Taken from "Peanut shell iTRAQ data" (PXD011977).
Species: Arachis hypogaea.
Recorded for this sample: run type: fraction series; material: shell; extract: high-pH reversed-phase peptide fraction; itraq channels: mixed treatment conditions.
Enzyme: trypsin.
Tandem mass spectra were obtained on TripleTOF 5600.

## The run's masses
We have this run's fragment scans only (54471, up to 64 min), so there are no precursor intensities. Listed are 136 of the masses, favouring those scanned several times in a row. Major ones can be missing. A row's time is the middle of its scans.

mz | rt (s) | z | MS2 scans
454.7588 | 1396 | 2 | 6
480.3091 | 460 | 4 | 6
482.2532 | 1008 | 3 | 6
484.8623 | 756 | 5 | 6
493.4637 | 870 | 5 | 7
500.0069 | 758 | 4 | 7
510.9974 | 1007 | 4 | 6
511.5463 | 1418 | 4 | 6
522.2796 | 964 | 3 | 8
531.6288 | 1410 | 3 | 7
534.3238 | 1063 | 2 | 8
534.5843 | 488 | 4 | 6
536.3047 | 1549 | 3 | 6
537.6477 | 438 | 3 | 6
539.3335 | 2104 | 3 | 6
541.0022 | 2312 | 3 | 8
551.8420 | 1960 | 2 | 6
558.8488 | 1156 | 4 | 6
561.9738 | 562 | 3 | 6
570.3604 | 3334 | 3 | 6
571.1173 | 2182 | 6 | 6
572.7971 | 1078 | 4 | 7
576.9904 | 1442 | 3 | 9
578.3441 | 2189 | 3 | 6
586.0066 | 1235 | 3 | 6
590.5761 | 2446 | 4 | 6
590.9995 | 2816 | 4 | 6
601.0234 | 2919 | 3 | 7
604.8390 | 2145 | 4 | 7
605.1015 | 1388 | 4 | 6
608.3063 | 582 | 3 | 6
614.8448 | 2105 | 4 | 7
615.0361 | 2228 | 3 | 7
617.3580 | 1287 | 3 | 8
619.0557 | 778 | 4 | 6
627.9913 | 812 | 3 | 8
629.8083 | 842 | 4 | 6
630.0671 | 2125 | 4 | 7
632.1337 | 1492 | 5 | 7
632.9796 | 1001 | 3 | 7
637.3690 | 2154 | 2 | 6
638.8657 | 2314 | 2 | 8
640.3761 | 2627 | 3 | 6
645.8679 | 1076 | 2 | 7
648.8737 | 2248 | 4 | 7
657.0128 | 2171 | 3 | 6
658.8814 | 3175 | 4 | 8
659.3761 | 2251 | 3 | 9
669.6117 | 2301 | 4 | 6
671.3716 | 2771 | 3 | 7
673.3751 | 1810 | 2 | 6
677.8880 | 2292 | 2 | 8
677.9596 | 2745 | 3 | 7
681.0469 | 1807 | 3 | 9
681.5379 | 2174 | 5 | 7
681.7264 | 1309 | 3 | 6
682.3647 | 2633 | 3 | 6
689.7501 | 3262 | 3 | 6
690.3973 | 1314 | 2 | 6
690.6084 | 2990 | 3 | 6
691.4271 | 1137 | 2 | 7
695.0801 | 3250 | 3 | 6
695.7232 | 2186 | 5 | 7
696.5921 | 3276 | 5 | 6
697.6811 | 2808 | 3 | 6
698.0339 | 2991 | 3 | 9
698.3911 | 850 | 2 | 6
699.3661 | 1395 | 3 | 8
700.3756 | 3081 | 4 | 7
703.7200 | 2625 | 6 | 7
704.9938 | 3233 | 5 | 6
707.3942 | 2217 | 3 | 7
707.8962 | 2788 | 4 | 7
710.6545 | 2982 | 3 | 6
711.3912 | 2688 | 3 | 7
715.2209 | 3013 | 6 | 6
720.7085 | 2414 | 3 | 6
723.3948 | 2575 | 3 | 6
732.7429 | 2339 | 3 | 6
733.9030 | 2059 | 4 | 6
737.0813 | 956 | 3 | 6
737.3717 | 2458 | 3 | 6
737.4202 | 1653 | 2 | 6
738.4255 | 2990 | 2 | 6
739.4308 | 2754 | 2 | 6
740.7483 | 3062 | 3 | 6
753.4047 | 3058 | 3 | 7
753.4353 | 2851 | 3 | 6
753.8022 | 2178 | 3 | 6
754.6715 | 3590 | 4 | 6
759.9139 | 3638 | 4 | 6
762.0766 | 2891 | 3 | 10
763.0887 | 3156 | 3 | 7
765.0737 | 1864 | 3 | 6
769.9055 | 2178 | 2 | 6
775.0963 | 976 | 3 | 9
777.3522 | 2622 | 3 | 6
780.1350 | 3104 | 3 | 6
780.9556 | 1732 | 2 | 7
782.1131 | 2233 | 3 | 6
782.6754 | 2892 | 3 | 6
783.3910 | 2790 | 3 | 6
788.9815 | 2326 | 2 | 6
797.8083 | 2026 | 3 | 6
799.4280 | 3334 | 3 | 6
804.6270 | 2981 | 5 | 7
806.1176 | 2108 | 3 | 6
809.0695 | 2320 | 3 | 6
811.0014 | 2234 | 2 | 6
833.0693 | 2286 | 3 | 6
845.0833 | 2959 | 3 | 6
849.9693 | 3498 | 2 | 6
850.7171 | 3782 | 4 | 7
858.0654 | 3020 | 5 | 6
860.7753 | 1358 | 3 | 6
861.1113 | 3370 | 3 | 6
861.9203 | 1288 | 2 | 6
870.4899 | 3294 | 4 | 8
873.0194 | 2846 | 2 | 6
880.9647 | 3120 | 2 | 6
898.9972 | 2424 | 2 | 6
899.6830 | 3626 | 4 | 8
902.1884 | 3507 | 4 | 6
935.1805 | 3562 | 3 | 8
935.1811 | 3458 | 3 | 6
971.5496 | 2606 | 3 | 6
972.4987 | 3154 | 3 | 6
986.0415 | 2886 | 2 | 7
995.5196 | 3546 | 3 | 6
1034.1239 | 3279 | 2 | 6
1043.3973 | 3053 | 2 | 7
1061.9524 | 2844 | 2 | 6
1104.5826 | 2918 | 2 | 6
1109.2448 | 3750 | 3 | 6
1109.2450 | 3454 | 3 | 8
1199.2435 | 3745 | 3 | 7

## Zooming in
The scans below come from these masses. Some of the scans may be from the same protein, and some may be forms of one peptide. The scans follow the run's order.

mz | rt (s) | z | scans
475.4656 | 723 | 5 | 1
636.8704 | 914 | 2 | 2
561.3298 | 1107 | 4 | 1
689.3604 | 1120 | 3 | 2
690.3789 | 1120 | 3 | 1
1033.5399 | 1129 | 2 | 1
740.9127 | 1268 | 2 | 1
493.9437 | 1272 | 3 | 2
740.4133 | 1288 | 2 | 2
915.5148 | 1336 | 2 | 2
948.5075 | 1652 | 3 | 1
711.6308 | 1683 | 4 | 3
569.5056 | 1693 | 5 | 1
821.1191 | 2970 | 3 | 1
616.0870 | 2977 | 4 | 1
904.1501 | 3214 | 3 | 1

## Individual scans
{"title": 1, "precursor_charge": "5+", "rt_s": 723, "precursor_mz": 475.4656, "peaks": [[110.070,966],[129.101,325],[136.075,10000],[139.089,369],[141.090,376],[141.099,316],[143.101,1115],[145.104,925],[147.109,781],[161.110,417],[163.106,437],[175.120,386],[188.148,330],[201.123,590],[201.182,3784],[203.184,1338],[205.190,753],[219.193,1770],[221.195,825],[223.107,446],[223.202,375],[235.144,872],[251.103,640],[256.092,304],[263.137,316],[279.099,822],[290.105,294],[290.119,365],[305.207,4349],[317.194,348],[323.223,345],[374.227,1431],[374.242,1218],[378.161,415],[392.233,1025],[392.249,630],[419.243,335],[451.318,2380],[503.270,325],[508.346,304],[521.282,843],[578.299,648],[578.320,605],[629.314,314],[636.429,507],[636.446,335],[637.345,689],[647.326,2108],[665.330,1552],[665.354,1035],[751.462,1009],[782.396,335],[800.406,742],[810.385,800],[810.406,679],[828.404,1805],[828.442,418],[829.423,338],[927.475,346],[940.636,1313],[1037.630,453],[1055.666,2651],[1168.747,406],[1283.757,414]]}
Assignments: [(451.318, "y_1"), (508.346, "y_2"), (940.636, "y_3"), (1055.666, "y_4"), (578.299, "b_3"), (665.330, "b_4"), (647.326, "b_4-H2O"), (637.345, "a_4"), (110.070, "immonium H")]
Best candidate: (+304.21)-ADSSSHVTTQDK(+304.21)GK(+304.21) 0.65; alternatively other 0.35

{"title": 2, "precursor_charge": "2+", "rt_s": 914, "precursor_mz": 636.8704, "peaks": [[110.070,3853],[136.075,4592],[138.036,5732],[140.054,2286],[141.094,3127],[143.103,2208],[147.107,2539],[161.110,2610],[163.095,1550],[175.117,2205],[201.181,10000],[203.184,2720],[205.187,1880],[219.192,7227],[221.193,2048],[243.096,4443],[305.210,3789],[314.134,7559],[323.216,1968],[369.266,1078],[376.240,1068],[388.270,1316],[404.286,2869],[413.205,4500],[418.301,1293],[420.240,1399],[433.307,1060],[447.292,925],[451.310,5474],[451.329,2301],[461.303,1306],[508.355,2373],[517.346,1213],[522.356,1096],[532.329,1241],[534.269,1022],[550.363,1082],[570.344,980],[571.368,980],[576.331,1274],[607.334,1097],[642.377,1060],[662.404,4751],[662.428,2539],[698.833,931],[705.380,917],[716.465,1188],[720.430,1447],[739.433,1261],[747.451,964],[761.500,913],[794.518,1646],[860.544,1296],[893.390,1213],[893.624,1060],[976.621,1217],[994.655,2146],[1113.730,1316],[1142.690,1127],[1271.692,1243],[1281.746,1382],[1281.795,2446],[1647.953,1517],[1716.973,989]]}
Assignments: [(451.310, "y_1"), (662.404, "y_3"), (860.544, "y_5"), (243.096, "b_2"), (314.134, "b_3"), (413.205, "b_4"), (433.307, "y_1-H2O"), (1142.690, "y_8-NH3"), (305.210, "tag ion")]
Best candidate: (+42.01)-AEAVVVPNK(+304.21) 0.40; alternatively other 0.60

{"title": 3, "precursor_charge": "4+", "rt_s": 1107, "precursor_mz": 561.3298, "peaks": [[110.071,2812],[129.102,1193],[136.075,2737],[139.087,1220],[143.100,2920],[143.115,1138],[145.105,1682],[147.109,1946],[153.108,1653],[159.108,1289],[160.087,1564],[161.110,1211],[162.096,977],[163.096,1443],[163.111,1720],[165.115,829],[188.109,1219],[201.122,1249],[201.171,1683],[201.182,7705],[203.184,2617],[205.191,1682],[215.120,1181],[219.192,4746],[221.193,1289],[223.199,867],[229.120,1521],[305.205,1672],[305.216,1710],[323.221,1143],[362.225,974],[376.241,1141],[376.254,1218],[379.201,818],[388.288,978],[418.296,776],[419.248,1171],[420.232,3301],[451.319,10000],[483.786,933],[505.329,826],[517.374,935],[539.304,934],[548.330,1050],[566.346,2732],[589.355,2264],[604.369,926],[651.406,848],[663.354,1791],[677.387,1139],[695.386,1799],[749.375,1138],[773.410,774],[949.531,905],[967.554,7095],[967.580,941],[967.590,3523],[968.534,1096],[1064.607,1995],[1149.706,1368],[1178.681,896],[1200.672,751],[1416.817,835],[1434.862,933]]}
Assignments: [(451.319, "y_1"), (566.346, "y_2"), (695.386, "y_3"), (1178.681, "y_8"), (420.232, "b_1"), (967.554, "b_3"), (1064.607, "b_4"), (589.355, "b_5(2+)"), (1434.862, "b_8"), (548.330, "y_2-H2O"), (677.387, "y_3-H2O"), (1416.817, "b_8-H2O")]
Best candidate: (+304.21)-DK(+304.21)DPIISGIEDK(+304.21) 0.99

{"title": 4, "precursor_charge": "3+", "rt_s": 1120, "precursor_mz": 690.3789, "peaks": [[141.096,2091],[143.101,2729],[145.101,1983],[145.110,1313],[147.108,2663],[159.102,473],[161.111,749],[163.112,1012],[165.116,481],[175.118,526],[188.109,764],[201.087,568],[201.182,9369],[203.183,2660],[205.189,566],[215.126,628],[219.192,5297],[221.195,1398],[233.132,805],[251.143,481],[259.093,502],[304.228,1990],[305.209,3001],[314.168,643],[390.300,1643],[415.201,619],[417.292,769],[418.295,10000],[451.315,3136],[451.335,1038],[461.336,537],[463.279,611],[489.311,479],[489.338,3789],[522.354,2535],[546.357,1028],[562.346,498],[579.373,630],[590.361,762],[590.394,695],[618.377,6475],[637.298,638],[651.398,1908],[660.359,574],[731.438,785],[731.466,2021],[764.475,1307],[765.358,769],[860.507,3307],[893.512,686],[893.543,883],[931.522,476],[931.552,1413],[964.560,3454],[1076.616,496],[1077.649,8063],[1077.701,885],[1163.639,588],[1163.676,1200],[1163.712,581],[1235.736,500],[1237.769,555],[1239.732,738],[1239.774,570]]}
Assignments: [(451.315, "y_1"), (522.354, "y_2"), (579.373, "y_3"), (418.295, "b_1"), (546.357, "b_2"), (860.507, "b_5"), (562.346, "y_3-NH3"), (390.300, "a_1"), (305.209, "tag ion")]
Best candidate: (+304.21)-LQLNSTDLGDEGAK(+304.21) 0.90

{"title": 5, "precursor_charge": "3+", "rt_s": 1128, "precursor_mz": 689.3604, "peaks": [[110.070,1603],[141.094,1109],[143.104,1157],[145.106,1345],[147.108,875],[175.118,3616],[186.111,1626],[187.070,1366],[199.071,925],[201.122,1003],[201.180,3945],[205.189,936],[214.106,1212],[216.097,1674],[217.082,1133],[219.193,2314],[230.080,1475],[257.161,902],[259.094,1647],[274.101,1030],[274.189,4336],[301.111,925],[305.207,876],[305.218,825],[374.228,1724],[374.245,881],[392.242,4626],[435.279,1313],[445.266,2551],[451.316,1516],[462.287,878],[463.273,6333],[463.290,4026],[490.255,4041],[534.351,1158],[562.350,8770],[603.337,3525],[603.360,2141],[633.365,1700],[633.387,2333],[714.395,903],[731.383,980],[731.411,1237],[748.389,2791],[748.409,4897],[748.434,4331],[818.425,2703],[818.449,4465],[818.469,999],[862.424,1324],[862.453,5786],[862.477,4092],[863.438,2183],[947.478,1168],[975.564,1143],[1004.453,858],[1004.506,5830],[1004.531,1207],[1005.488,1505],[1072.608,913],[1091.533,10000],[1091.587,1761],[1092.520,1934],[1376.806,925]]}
Assignments: [(175.118, "y_1"), (274.189, "y_2"), (490.255, "y_4"), (603.337, "y_5"), (731.411, "y_6"), (818.425, "y_7"), (947.478, "y_8"), (1004.506, "y_9"), (1091.533, "y_10"), (392.242, "b_1"), (463.290, "b_2"), (562.350, "b_3"), (633.387, "b_4"), (748.409, "b_5"), (862.453, "b_6"), (257.161, "y_2-NH3"), (445.266, "b_2-H2O"), (435.279, "a_2"), (534.351, "a_3"), (187.070, "AD internal"), (199.071, "ES-H2O internal"), (201.122, "LS internal"), (216.097, "SQ internal"), (217.082, "ES internal"), (274.101, "SGE internal"), (301.111, "ADN internal")]
Best candidate: (+304.21)-SAVADNLSGESQLSEVR 0.99

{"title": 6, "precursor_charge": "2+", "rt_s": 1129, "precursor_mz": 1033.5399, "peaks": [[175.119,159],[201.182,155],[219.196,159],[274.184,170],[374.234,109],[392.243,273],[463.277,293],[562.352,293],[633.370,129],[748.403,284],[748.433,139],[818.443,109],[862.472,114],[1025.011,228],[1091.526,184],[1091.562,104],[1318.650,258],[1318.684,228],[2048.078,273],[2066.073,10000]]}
Same neutral mass as scan 5, in a different charge state and at about the same time. Recurring here: scan 5's b_1, b_3, b_5, b_6, y_1, y_2, y_7 and y_10.
Assignments: [(175.119, "y_1"), (274.184, "y_2"), (818.443, "y_7"), (1091.526, "y_10"), (1318.650, "y_12"), (392.243, "b_1"), (463.277, "b_2"), (562.352, "b_3"), (748.403, "b_5"), (862.472, "b_6"), (1025.011, "prec-NH3(2+)")]
Best candidate: (+304.21)-SAVADNLSGESQLSEVR 0.99

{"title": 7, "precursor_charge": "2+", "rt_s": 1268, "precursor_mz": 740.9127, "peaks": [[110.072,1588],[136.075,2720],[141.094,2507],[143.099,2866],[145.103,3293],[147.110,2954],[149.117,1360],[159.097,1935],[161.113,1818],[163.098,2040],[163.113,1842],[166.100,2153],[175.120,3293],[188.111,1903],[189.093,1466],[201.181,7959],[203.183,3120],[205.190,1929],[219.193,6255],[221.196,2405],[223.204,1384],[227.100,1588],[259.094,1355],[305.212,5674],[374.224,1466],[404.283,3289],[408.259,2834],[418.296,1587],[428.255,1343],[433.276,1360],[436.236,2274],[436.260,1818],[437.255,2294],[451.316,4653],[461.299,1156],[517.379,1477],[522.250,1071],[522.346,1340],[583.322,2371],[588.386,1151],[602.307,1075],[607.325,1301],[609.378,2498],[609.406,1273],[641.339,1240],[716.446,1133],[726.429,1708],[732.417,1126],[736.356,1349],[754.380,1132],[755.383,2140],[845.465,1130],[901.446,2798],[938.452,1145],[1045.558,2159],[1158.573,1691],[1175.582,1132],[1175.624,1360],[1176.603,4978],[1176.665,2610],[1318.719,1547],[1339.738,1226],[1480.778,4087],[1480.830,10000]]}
Assignments: [(451.316, "y_1"), (1045.558, "y_6"), (436.260, "b_1"), (583.322, "b_2"), (754.380, "b_4"), (901.446, "b_5"), (408.259, "a_1"), (305.212, "tag ion")]
Best candidate: (+304.21)-MFGNFQ(+0.98)K(+304.21) 0.60; alternatively (+304.21)-MFGNFQK(+304.21) via the M+1 peak 0.05; alternatively other 0.35
Deamidation and a 13C precursor both add about 1 Da.

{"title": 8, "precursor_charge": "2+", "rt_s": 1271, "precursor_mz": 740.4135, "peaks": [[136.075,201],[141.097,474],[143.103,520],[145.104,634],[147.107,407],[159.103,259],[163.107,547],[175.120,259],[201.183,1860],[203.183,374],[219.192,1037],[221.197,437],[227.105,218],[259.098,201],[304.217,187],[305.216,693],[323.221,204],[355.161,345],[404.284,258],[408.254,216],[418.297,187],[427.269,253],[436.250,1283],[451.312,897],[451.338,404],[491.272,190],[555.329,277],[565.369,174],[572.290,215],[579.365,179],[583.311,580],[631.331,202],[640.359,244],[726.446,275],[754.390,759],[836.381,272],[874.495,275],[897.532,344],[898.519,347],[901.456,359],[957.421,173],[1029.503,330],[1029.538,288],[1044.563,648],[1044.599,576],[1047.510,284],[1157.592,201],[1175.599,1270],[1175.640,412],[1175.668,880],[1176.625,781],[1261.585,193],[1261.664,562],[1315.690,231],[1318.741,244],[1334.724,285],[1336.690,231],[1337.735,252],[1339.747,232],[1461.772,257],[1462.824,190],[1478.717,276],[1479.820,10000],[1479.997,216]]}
Assignments: [(451.312, "y_1"), (579.365, "y_2"), (726.446, "y_3"), (1044.563, "y_6"), (436.250, "b_1"), (583.311, "b_2"), (754.390, "b_4"), (901.456, "b_5"), (1029.503, "b_6"), (408.254, "a_1"), (555.329, "a_2"), (1479.820, "prec")]
Best candidate: (+304.21)-MFGNFQK(+304.21) 0.95

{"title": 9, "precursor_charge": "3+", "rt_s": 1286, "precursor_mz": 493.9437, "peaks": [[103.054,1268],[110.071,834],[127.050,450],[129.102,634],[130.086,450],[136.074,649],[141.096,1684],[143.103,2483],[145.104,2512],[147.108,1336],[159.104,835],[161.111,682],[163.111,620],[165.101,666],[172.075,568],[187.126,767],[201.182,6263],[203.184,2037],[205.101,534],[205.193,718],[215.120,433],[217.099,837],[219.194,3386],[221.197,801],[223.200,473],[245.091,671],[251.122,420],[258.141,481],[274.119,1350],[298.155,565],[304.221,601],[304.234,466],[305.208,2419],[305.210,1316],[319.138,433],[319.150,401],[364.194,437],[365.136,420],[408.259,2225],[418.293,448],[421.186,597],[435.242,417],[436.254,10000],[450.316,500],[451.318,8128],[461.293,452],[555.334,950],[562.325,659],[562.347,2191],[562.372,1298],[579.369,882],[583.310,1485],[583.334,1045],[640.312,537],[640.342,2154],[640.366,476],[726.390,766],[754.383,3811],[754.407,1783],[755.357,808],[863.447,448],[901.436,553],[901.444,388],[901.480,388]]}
Same neutral mass as scan 8, at another charge and at about the same time. The peaks in common include that scan's b_1, b_2, b_4, b_5, y_1 and y_2.
Assignments: [(451.318, "y_1"), (579.369, "y_2"), (436.254, "b_1"), (583.310, "b_2"), (640.342, "b_3"), (754.383, "b_4"), (901.444, "b_5"), (562.347, "y_2-NH3"), (408.259, "a_1"), (555.334, "a_2"), (726.390, "a_4"), (319.138, "FGN internal"), (305.210, "tag ion")]
Best candidate: (+304.21)-MFGNFQK(+304.21) 0.99

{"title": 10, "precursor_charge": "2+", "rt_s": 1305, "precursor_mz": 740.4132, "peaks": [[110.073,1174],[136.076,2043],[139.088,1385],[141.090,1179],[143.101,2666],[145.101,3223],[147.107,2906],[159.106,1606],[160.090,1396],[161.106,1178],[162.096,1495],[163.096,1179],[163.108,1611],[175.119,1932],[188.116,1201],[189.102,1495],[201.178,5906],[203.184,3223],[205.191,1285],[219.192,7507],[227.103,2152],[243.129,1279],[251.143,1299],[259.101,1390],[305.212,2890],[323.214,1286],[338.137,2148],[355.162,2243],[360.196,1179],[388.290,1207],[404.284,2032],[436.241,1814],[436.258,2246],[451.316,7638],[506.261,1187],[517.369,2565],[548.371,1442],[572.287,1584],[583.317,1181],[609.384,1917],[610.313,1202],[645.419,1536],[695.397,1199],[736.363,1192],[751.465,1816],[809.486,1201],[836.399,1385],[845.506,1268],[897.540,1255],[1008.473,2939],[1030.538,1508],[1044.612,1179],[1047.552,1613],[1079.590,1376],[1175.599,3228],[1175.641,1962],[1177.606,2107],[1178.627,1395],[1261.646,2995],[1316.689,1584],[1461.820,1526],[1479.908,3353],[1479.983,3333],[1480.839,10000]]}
The same precursor as scan 8. The peaks in common include scan 8's b_1, b_2 and y_1.
Assignments: [(451.316, "y_1"), (436.258, "b_1"), (583.317, "b_2"), (736.363, "b_4-H2O"), (305.212, "tag ion")]
Best candidate: (+304.21)-MFGNFQK(+304.21) 0.90

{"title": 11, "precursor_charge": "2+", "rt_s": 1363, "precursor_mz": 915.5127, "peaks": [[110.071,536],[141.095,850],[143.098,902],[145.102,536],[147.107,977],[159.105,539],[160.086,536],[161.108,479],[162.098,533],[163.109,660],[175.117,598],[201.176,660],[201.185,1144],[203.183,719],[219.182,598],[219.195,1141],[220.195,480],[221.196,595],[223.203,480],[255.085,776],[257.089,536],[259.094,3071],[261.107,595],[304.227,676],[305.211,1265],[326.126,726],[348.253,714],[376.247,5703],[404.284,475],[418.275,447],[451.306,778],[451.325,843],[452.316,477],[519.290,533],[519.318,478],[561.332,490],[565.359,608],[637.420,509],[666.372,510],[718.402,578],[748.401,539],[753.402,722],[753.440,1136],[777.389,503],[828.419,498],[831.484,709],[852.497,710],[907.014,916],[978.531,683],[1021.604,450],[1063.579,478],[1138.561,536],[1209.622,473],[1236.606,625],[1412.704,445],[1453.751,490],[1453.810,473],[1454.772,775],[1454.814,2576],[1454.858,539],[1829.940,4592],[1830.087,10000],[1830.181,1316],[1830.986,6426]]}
Assignments: [(451.325, "y_1"), (565.359, "y_2"), (852.497, "y_5"), (1454.814, "y_11"), (376.247, "b_1"), (718.402, "b_5"), (831.484, "b_6"), (348.253, "a_1"), (907.014, "prec-NH3(2+)"), (305.211, "tag ion")]
Best candidate: (+304.21)-APSTGLFVGMNK(+304.21) 0.90

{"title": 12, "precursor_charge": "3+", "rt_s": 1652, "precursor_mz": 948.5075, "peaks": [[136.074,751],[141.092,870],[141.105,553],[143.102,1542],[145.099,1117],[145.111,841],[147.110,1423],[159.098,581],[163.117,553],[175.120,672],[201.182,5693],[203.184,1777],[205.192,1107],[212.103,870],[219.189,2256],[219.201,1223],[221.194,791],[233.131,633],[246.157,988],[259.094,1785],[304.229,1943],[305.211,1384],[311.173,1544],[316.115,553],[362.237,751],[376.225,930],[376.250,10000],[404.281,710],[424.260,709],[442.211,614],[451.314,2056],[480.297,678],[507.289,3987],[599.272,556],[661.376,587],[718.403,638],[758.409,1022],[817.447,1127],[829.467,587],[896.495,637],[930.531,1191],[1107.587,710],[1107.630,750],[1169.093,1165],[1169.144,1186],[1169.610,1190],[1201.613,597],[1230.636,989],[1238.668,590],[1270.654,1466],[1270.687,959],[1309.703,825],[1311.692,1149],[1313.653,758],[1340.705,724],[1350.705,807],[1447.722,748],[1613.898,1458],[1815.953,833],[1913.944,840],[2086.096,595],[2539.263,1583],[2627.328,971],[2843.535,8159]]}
Assignments: [(451.314, "y_1"), (829.467, "y_5"), (1230.636, "y_9"), (1913.944, "y_15"), (1169.093, "y_19(2+)"), (376.250, "b_1"), (507.289, "b_2"), (817.447, "b_5"), (930.531, "b_6"), (1613.898, "b_12"), (2086.096, "b_17"), (442.211, "MPNV internal"), (136.074, "immonium Y"), (305.211, "tag ion")]
Best candidate: (+304.21)-AMPNVLMLRPADGNETAGSYK(+304.21) 0.90

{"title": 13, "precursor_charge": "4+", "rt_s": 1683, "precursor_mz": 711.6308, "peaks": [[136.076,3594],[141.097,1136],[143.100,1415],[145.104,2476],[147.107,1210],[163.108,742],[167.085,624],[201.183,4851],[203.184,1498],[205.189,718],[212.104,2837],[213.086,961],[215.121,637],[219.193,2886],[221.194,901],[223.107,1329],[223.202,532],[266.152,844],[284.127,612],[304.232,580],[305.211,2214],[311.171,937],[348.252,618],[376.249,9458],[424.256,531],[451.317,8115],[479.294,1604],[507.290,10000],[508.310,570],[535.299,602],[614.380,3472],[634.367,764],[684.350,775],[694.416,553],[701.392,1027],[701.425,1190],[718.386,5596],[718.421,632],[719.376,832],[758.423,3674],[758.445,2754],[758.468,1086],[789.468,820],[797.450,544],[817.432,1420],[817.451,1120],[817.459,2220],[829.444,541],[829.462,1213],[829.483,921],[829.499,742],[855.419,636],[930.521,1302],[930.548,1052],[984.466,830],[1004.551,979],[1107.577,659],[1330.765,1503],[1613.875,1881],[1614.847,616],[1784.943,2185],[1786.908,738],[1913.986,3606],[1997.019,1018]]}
The same neutral mass as scan 12, in a different charge state. Recurring here: that scan's b_1, b_2, b_5, b_6, b_12, y_1 and y_5.
Assignments: [(451.317, "y_1"), (614.380, "y_2"), (829.462, "y_5"), (930.521, "y_6"), (376.249, "b_1"), (507.290, "b_2"), (718.386, "b_4"), (817.451, "b_5"), (930.548, "b_6"), (1330.765, "b_9"), (1613.875, "b_12"), (1784.943, "b_14"), (1913.986, "b_15"), (1997.019, "b_16-H2O"), (348.252, "a_1"), (479.294, "a_2"), (212.104, "PN internal"), (311.171, "PNV internal"), (424.256, "PNVL internal"), (136.076, "immonium Y"), (305.211, "tag ion")]
Best candidate: (+304.21)-AMPNVLMLRPADGNETAGSYK(+304.21) 0.99

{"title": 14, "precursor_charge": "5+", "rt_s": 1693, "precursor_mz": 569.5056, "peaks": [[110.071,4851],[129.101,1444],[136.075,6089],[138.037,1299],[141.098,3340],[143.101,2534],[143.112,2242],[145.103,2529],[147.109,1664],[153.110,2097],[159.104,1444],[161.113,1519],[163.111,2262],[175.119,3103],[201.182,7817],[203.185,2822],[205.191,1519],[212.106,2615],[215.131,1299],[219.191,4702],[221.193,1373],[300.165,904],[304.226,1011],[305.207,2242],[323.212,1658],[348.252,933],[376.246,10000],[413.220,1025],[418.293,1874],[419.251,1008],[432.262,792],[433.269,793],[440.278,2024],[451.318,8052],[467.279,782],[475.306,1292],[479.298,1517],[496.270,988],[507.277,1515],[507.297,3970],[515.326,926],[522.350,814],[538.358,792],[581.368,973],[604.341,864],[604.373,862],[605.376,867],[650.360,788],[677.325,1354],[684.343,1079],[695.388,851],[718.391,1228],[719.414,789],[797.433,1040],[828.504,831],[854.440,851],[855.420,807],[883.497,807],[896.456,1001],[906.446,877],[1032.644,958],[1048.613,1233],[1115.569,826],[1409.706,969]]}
Same neutral mass as scan 13, at another charge and at about the same time. Recurring here: scan 13's b_1, b_2, b_4 and y_1.
Assignments: [(451.318, "y_1"), (376.246, "b_1"), (507.297, "b_2"), (604.341, "b_3"), (718.391, "b_4"), (1115.569, "b_19(2+)"), (348.252, "a_1"), (479.298, "a_2"), (136.075, "immonium Y")]
Best candidate: (+304.21)-AMPNVLMLRPADGNETAGSYK(+304.21) 0.90

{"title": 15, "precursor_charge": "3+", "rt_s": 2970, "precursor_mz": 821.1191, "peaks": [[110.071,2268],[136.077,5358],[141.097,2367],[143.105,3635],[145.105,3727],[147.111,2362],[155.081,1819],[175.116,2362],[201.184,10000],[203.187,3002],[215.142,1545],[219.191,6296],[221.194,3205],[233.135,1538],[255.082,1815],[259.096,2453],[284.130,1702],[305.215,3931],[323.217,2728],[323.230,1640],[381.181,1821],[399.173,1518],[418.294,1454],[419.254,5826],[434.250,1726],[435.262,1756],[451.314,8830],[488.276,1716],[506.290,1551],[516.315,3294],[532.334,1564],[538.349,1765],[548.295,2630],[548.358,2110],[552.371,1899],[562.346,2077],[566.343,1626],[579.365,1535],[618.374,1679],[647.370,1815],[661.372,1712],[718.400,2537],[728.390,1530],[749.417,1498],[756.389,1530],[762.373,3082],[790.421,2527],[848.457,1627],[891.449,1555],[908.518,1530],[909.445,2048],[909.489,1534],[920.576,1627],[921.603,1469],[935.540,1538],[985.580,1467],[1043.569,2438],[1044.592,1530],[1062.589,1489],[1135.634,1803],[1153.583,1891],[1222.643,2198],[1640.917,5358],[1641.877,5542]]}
Assignments: [(451.314, "y_1"), (579.365, "y_2"), (935.540, "y_5"), (419.254, "b_2"), (506.290, "b_3"), (756.389, "b_5"), (562.346, "y_2-NH3"), (516.315, "y_6-NH3(2+)"), (488.276, "b_3-H2O"), (1153.583, "b_9-H2O"), (136.077, "immonium Y")]
Best candidate: (+304.21)-GGSSYNSLTELIDQLQK(+304.21) 0.90

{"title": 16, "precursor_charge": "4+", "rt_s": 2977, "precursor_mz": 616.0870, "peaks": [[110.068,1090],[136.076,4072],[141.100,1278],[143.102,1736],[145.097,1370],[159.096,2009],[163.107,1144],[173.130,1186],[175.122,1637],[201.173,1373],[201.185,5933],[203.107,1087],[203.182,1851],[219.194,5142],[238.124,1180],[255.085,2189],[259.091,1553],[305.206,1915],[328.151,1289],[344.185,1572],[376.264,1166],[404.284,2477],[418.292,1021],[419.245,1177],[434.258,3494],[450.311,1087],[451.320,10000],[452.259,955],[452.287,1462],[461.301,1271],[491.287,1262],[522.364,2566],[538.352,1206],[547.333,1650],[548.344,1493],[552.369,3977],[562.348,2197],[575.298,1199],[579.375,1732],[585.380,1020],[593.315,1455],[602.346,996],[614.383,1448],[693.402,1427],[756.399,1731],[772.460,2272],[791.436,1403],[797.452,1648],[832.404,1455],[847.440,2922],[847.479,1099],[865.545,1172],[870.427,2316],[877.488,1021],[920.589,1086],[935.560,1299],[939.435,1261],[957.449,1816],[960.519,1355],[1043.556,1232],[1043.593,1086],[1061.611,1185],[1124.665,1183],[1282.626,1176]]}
The same neutral mass as scan 15, in a different charge state and at about the same time. Shared peaks include that scan's y_1, y_2 and y_5.
Assignments: [(451.320, "y_1"), (579.375, "y_2"), (935.560, "y_5"), (593.315, "b_4"), (870.427, "b_6"), (957.449, "b_7"), (562.348, "y_2-NH3"), (575.298, "b_4-H2O"), (939.435, "b_7-H2O"), (1282.626, "b_10-H2O"), (136.076, "immonium Y")]
Best candidate: (+304.21)-GGSSYNSLTELIDQLQK(+304.21) 0.90

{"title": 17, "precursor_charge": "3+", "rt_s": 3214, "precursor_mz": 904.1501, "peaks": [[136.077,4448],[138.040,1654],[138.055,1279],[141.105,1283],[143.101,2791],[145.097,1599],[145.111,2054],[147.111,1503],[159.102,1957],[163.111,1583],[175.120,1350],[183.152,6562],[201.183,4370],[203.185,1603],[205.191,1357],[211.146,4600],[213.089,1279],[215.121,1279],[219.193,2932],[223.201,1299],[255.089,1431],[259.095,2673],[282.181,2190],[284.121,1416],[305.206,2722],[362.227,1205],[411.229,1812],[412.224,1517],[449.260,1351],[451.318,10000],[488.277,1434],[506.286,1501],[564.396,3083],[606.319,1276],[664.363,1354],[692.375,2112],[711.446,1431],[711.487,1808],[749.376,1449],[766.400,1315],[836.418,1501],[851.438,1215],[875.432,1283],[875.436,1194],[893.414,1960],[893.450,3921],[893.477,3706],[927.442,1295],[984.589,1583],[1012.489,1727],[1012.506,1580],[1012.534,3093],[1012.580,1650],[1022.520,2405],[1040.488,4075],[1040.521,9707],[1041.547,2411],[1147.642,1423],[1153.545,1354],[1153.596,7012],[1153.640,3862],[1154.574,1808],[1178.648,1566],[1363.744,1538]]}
Assignments: [(451.318, "y_1"), (564.396, "y_2"), (1147.642, "y_7"), (362.227, "b_1"), (449.260, "b_2"), (506.286, "b_3"), (692.375, "b_4"), (749.376, "b_5"), (836.418, "b_6"), (893.450, "b_7"), (1040.521, "b_8"), (1153.596, "b_9"), (1363.744, "b_11"), (488.277, "b_3-H2O"), (875.432, "b_7-H2O"), (1022.520, "b_8-H2O"), (282.181, "PIA internal"), (136.077, "immonium Y")]
Best candidate: (+304.21)-GSGWGSGFIPIAEYGSEFIK(+304.21) 0.99

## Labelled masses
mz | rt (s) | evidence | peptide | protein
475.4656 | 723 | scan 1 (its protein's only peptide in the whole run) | (+304.21)-ADSSSHVTTQDK(+304.21)GK(+304.21) (uncertain) | Aminotransferase-like plant mobile domain-containing protein (A0A445AY49), if the peptide is right (rests on one peptide)
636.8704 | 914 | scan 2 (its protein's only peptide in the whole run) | (+42.01)-AEAVVVPNK(+304.21) (only a guess) | non-specific serine/threonine protein kinase (A0A444XB57), if the peptide is right (rests on one peptide)
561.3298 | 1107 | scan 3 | (+304.21)-DK(+304.21)DPIISGIEDK(+304.21) | procollagen-proline 4-dioxygenase (A0A445ELT5)
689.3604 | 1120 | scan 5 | (+304.21)-SAVADNLSGESQLSEVR | procollagen-proline 4-dioxygenase (A0A445ELT5)
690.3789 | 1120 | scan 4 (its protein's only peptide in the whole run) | (+304.21)-LQLNSTDLGDEGAK(+304.21) | Protein NLRC3 (A0A444Z6G1) (rests on one peptide)
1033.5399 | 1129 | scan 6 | (+304.21)-SAVADNLSGESQLSEVR | procollagen-proline 4-dioxygenase (A0A445ELT5)
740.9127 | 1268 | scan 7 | (+304.21)-MFGNFQ(+0.98)K(+304.21) (uncertain) | transketolase (A0A445EA33), if the peptide is right
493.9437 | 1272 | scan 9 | (+304.21)-MFGNFQK(+304.21) | transketolase (A0A445EA33)
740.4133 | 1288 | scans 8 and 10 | (+304.21)-MFGNFQK(+304.21) | transketolase (A0A445EA33)
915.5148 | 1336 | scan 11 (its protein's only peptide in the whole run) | (+304.21)-APSTGLFVGMNK(+304.21) | 60S ribosomal protein L36 (A0A444YXW1) (rests on one peptide)
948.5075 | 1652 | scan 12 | (+304.21)-AMPNVLMLRPADGNETAGSYK(+304.21) | transketolase (A0A445EA33)
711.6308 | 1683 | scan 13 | (+304.21)-AMPNVLMLRPADGNETAGSYK(+304.21) | transketolase (A0A445EA33)
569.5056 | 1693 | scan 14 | (+304.21)-AMPNVLMLRPADGNETAGSYK(+304.21) | transketolase (A0A445EA33)
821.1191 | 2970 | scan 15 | (+304.21)-GGSSYNSLTELIDQLQK(+304.21) | Glycosyltransferase (A0A445DQH5)
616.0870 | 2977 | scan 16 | (+304.21)-GGSSYNSLTELIDQLQK(+304.21) | Glycosyltransferase (A0A445DQH5)
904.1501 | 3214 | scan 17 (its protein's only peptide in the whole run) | (+304.21)-GSGWGSGFIPIAEYGSEFIK(+304.21) | Ubiquitin thioesterase OTU (A0A445AJV3) (rests on one peptide)

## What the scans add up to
- Scans 3, 5 and 6: 2 peptides of procollagen-proline 4-dioxygenase (Ahy_A01g000900, A0A445ELT5). These scans cover residues 73-89 and 99-110 of its 309 residues.
- Scans 8, 9, 10, 12, 13 and 14: 2 peptides of transketolase (Ahy_A02g006335, A0A445EA33). These scans cover residues 465-471 and 559-579 of its 738 residues. Scan 7 may belong here too.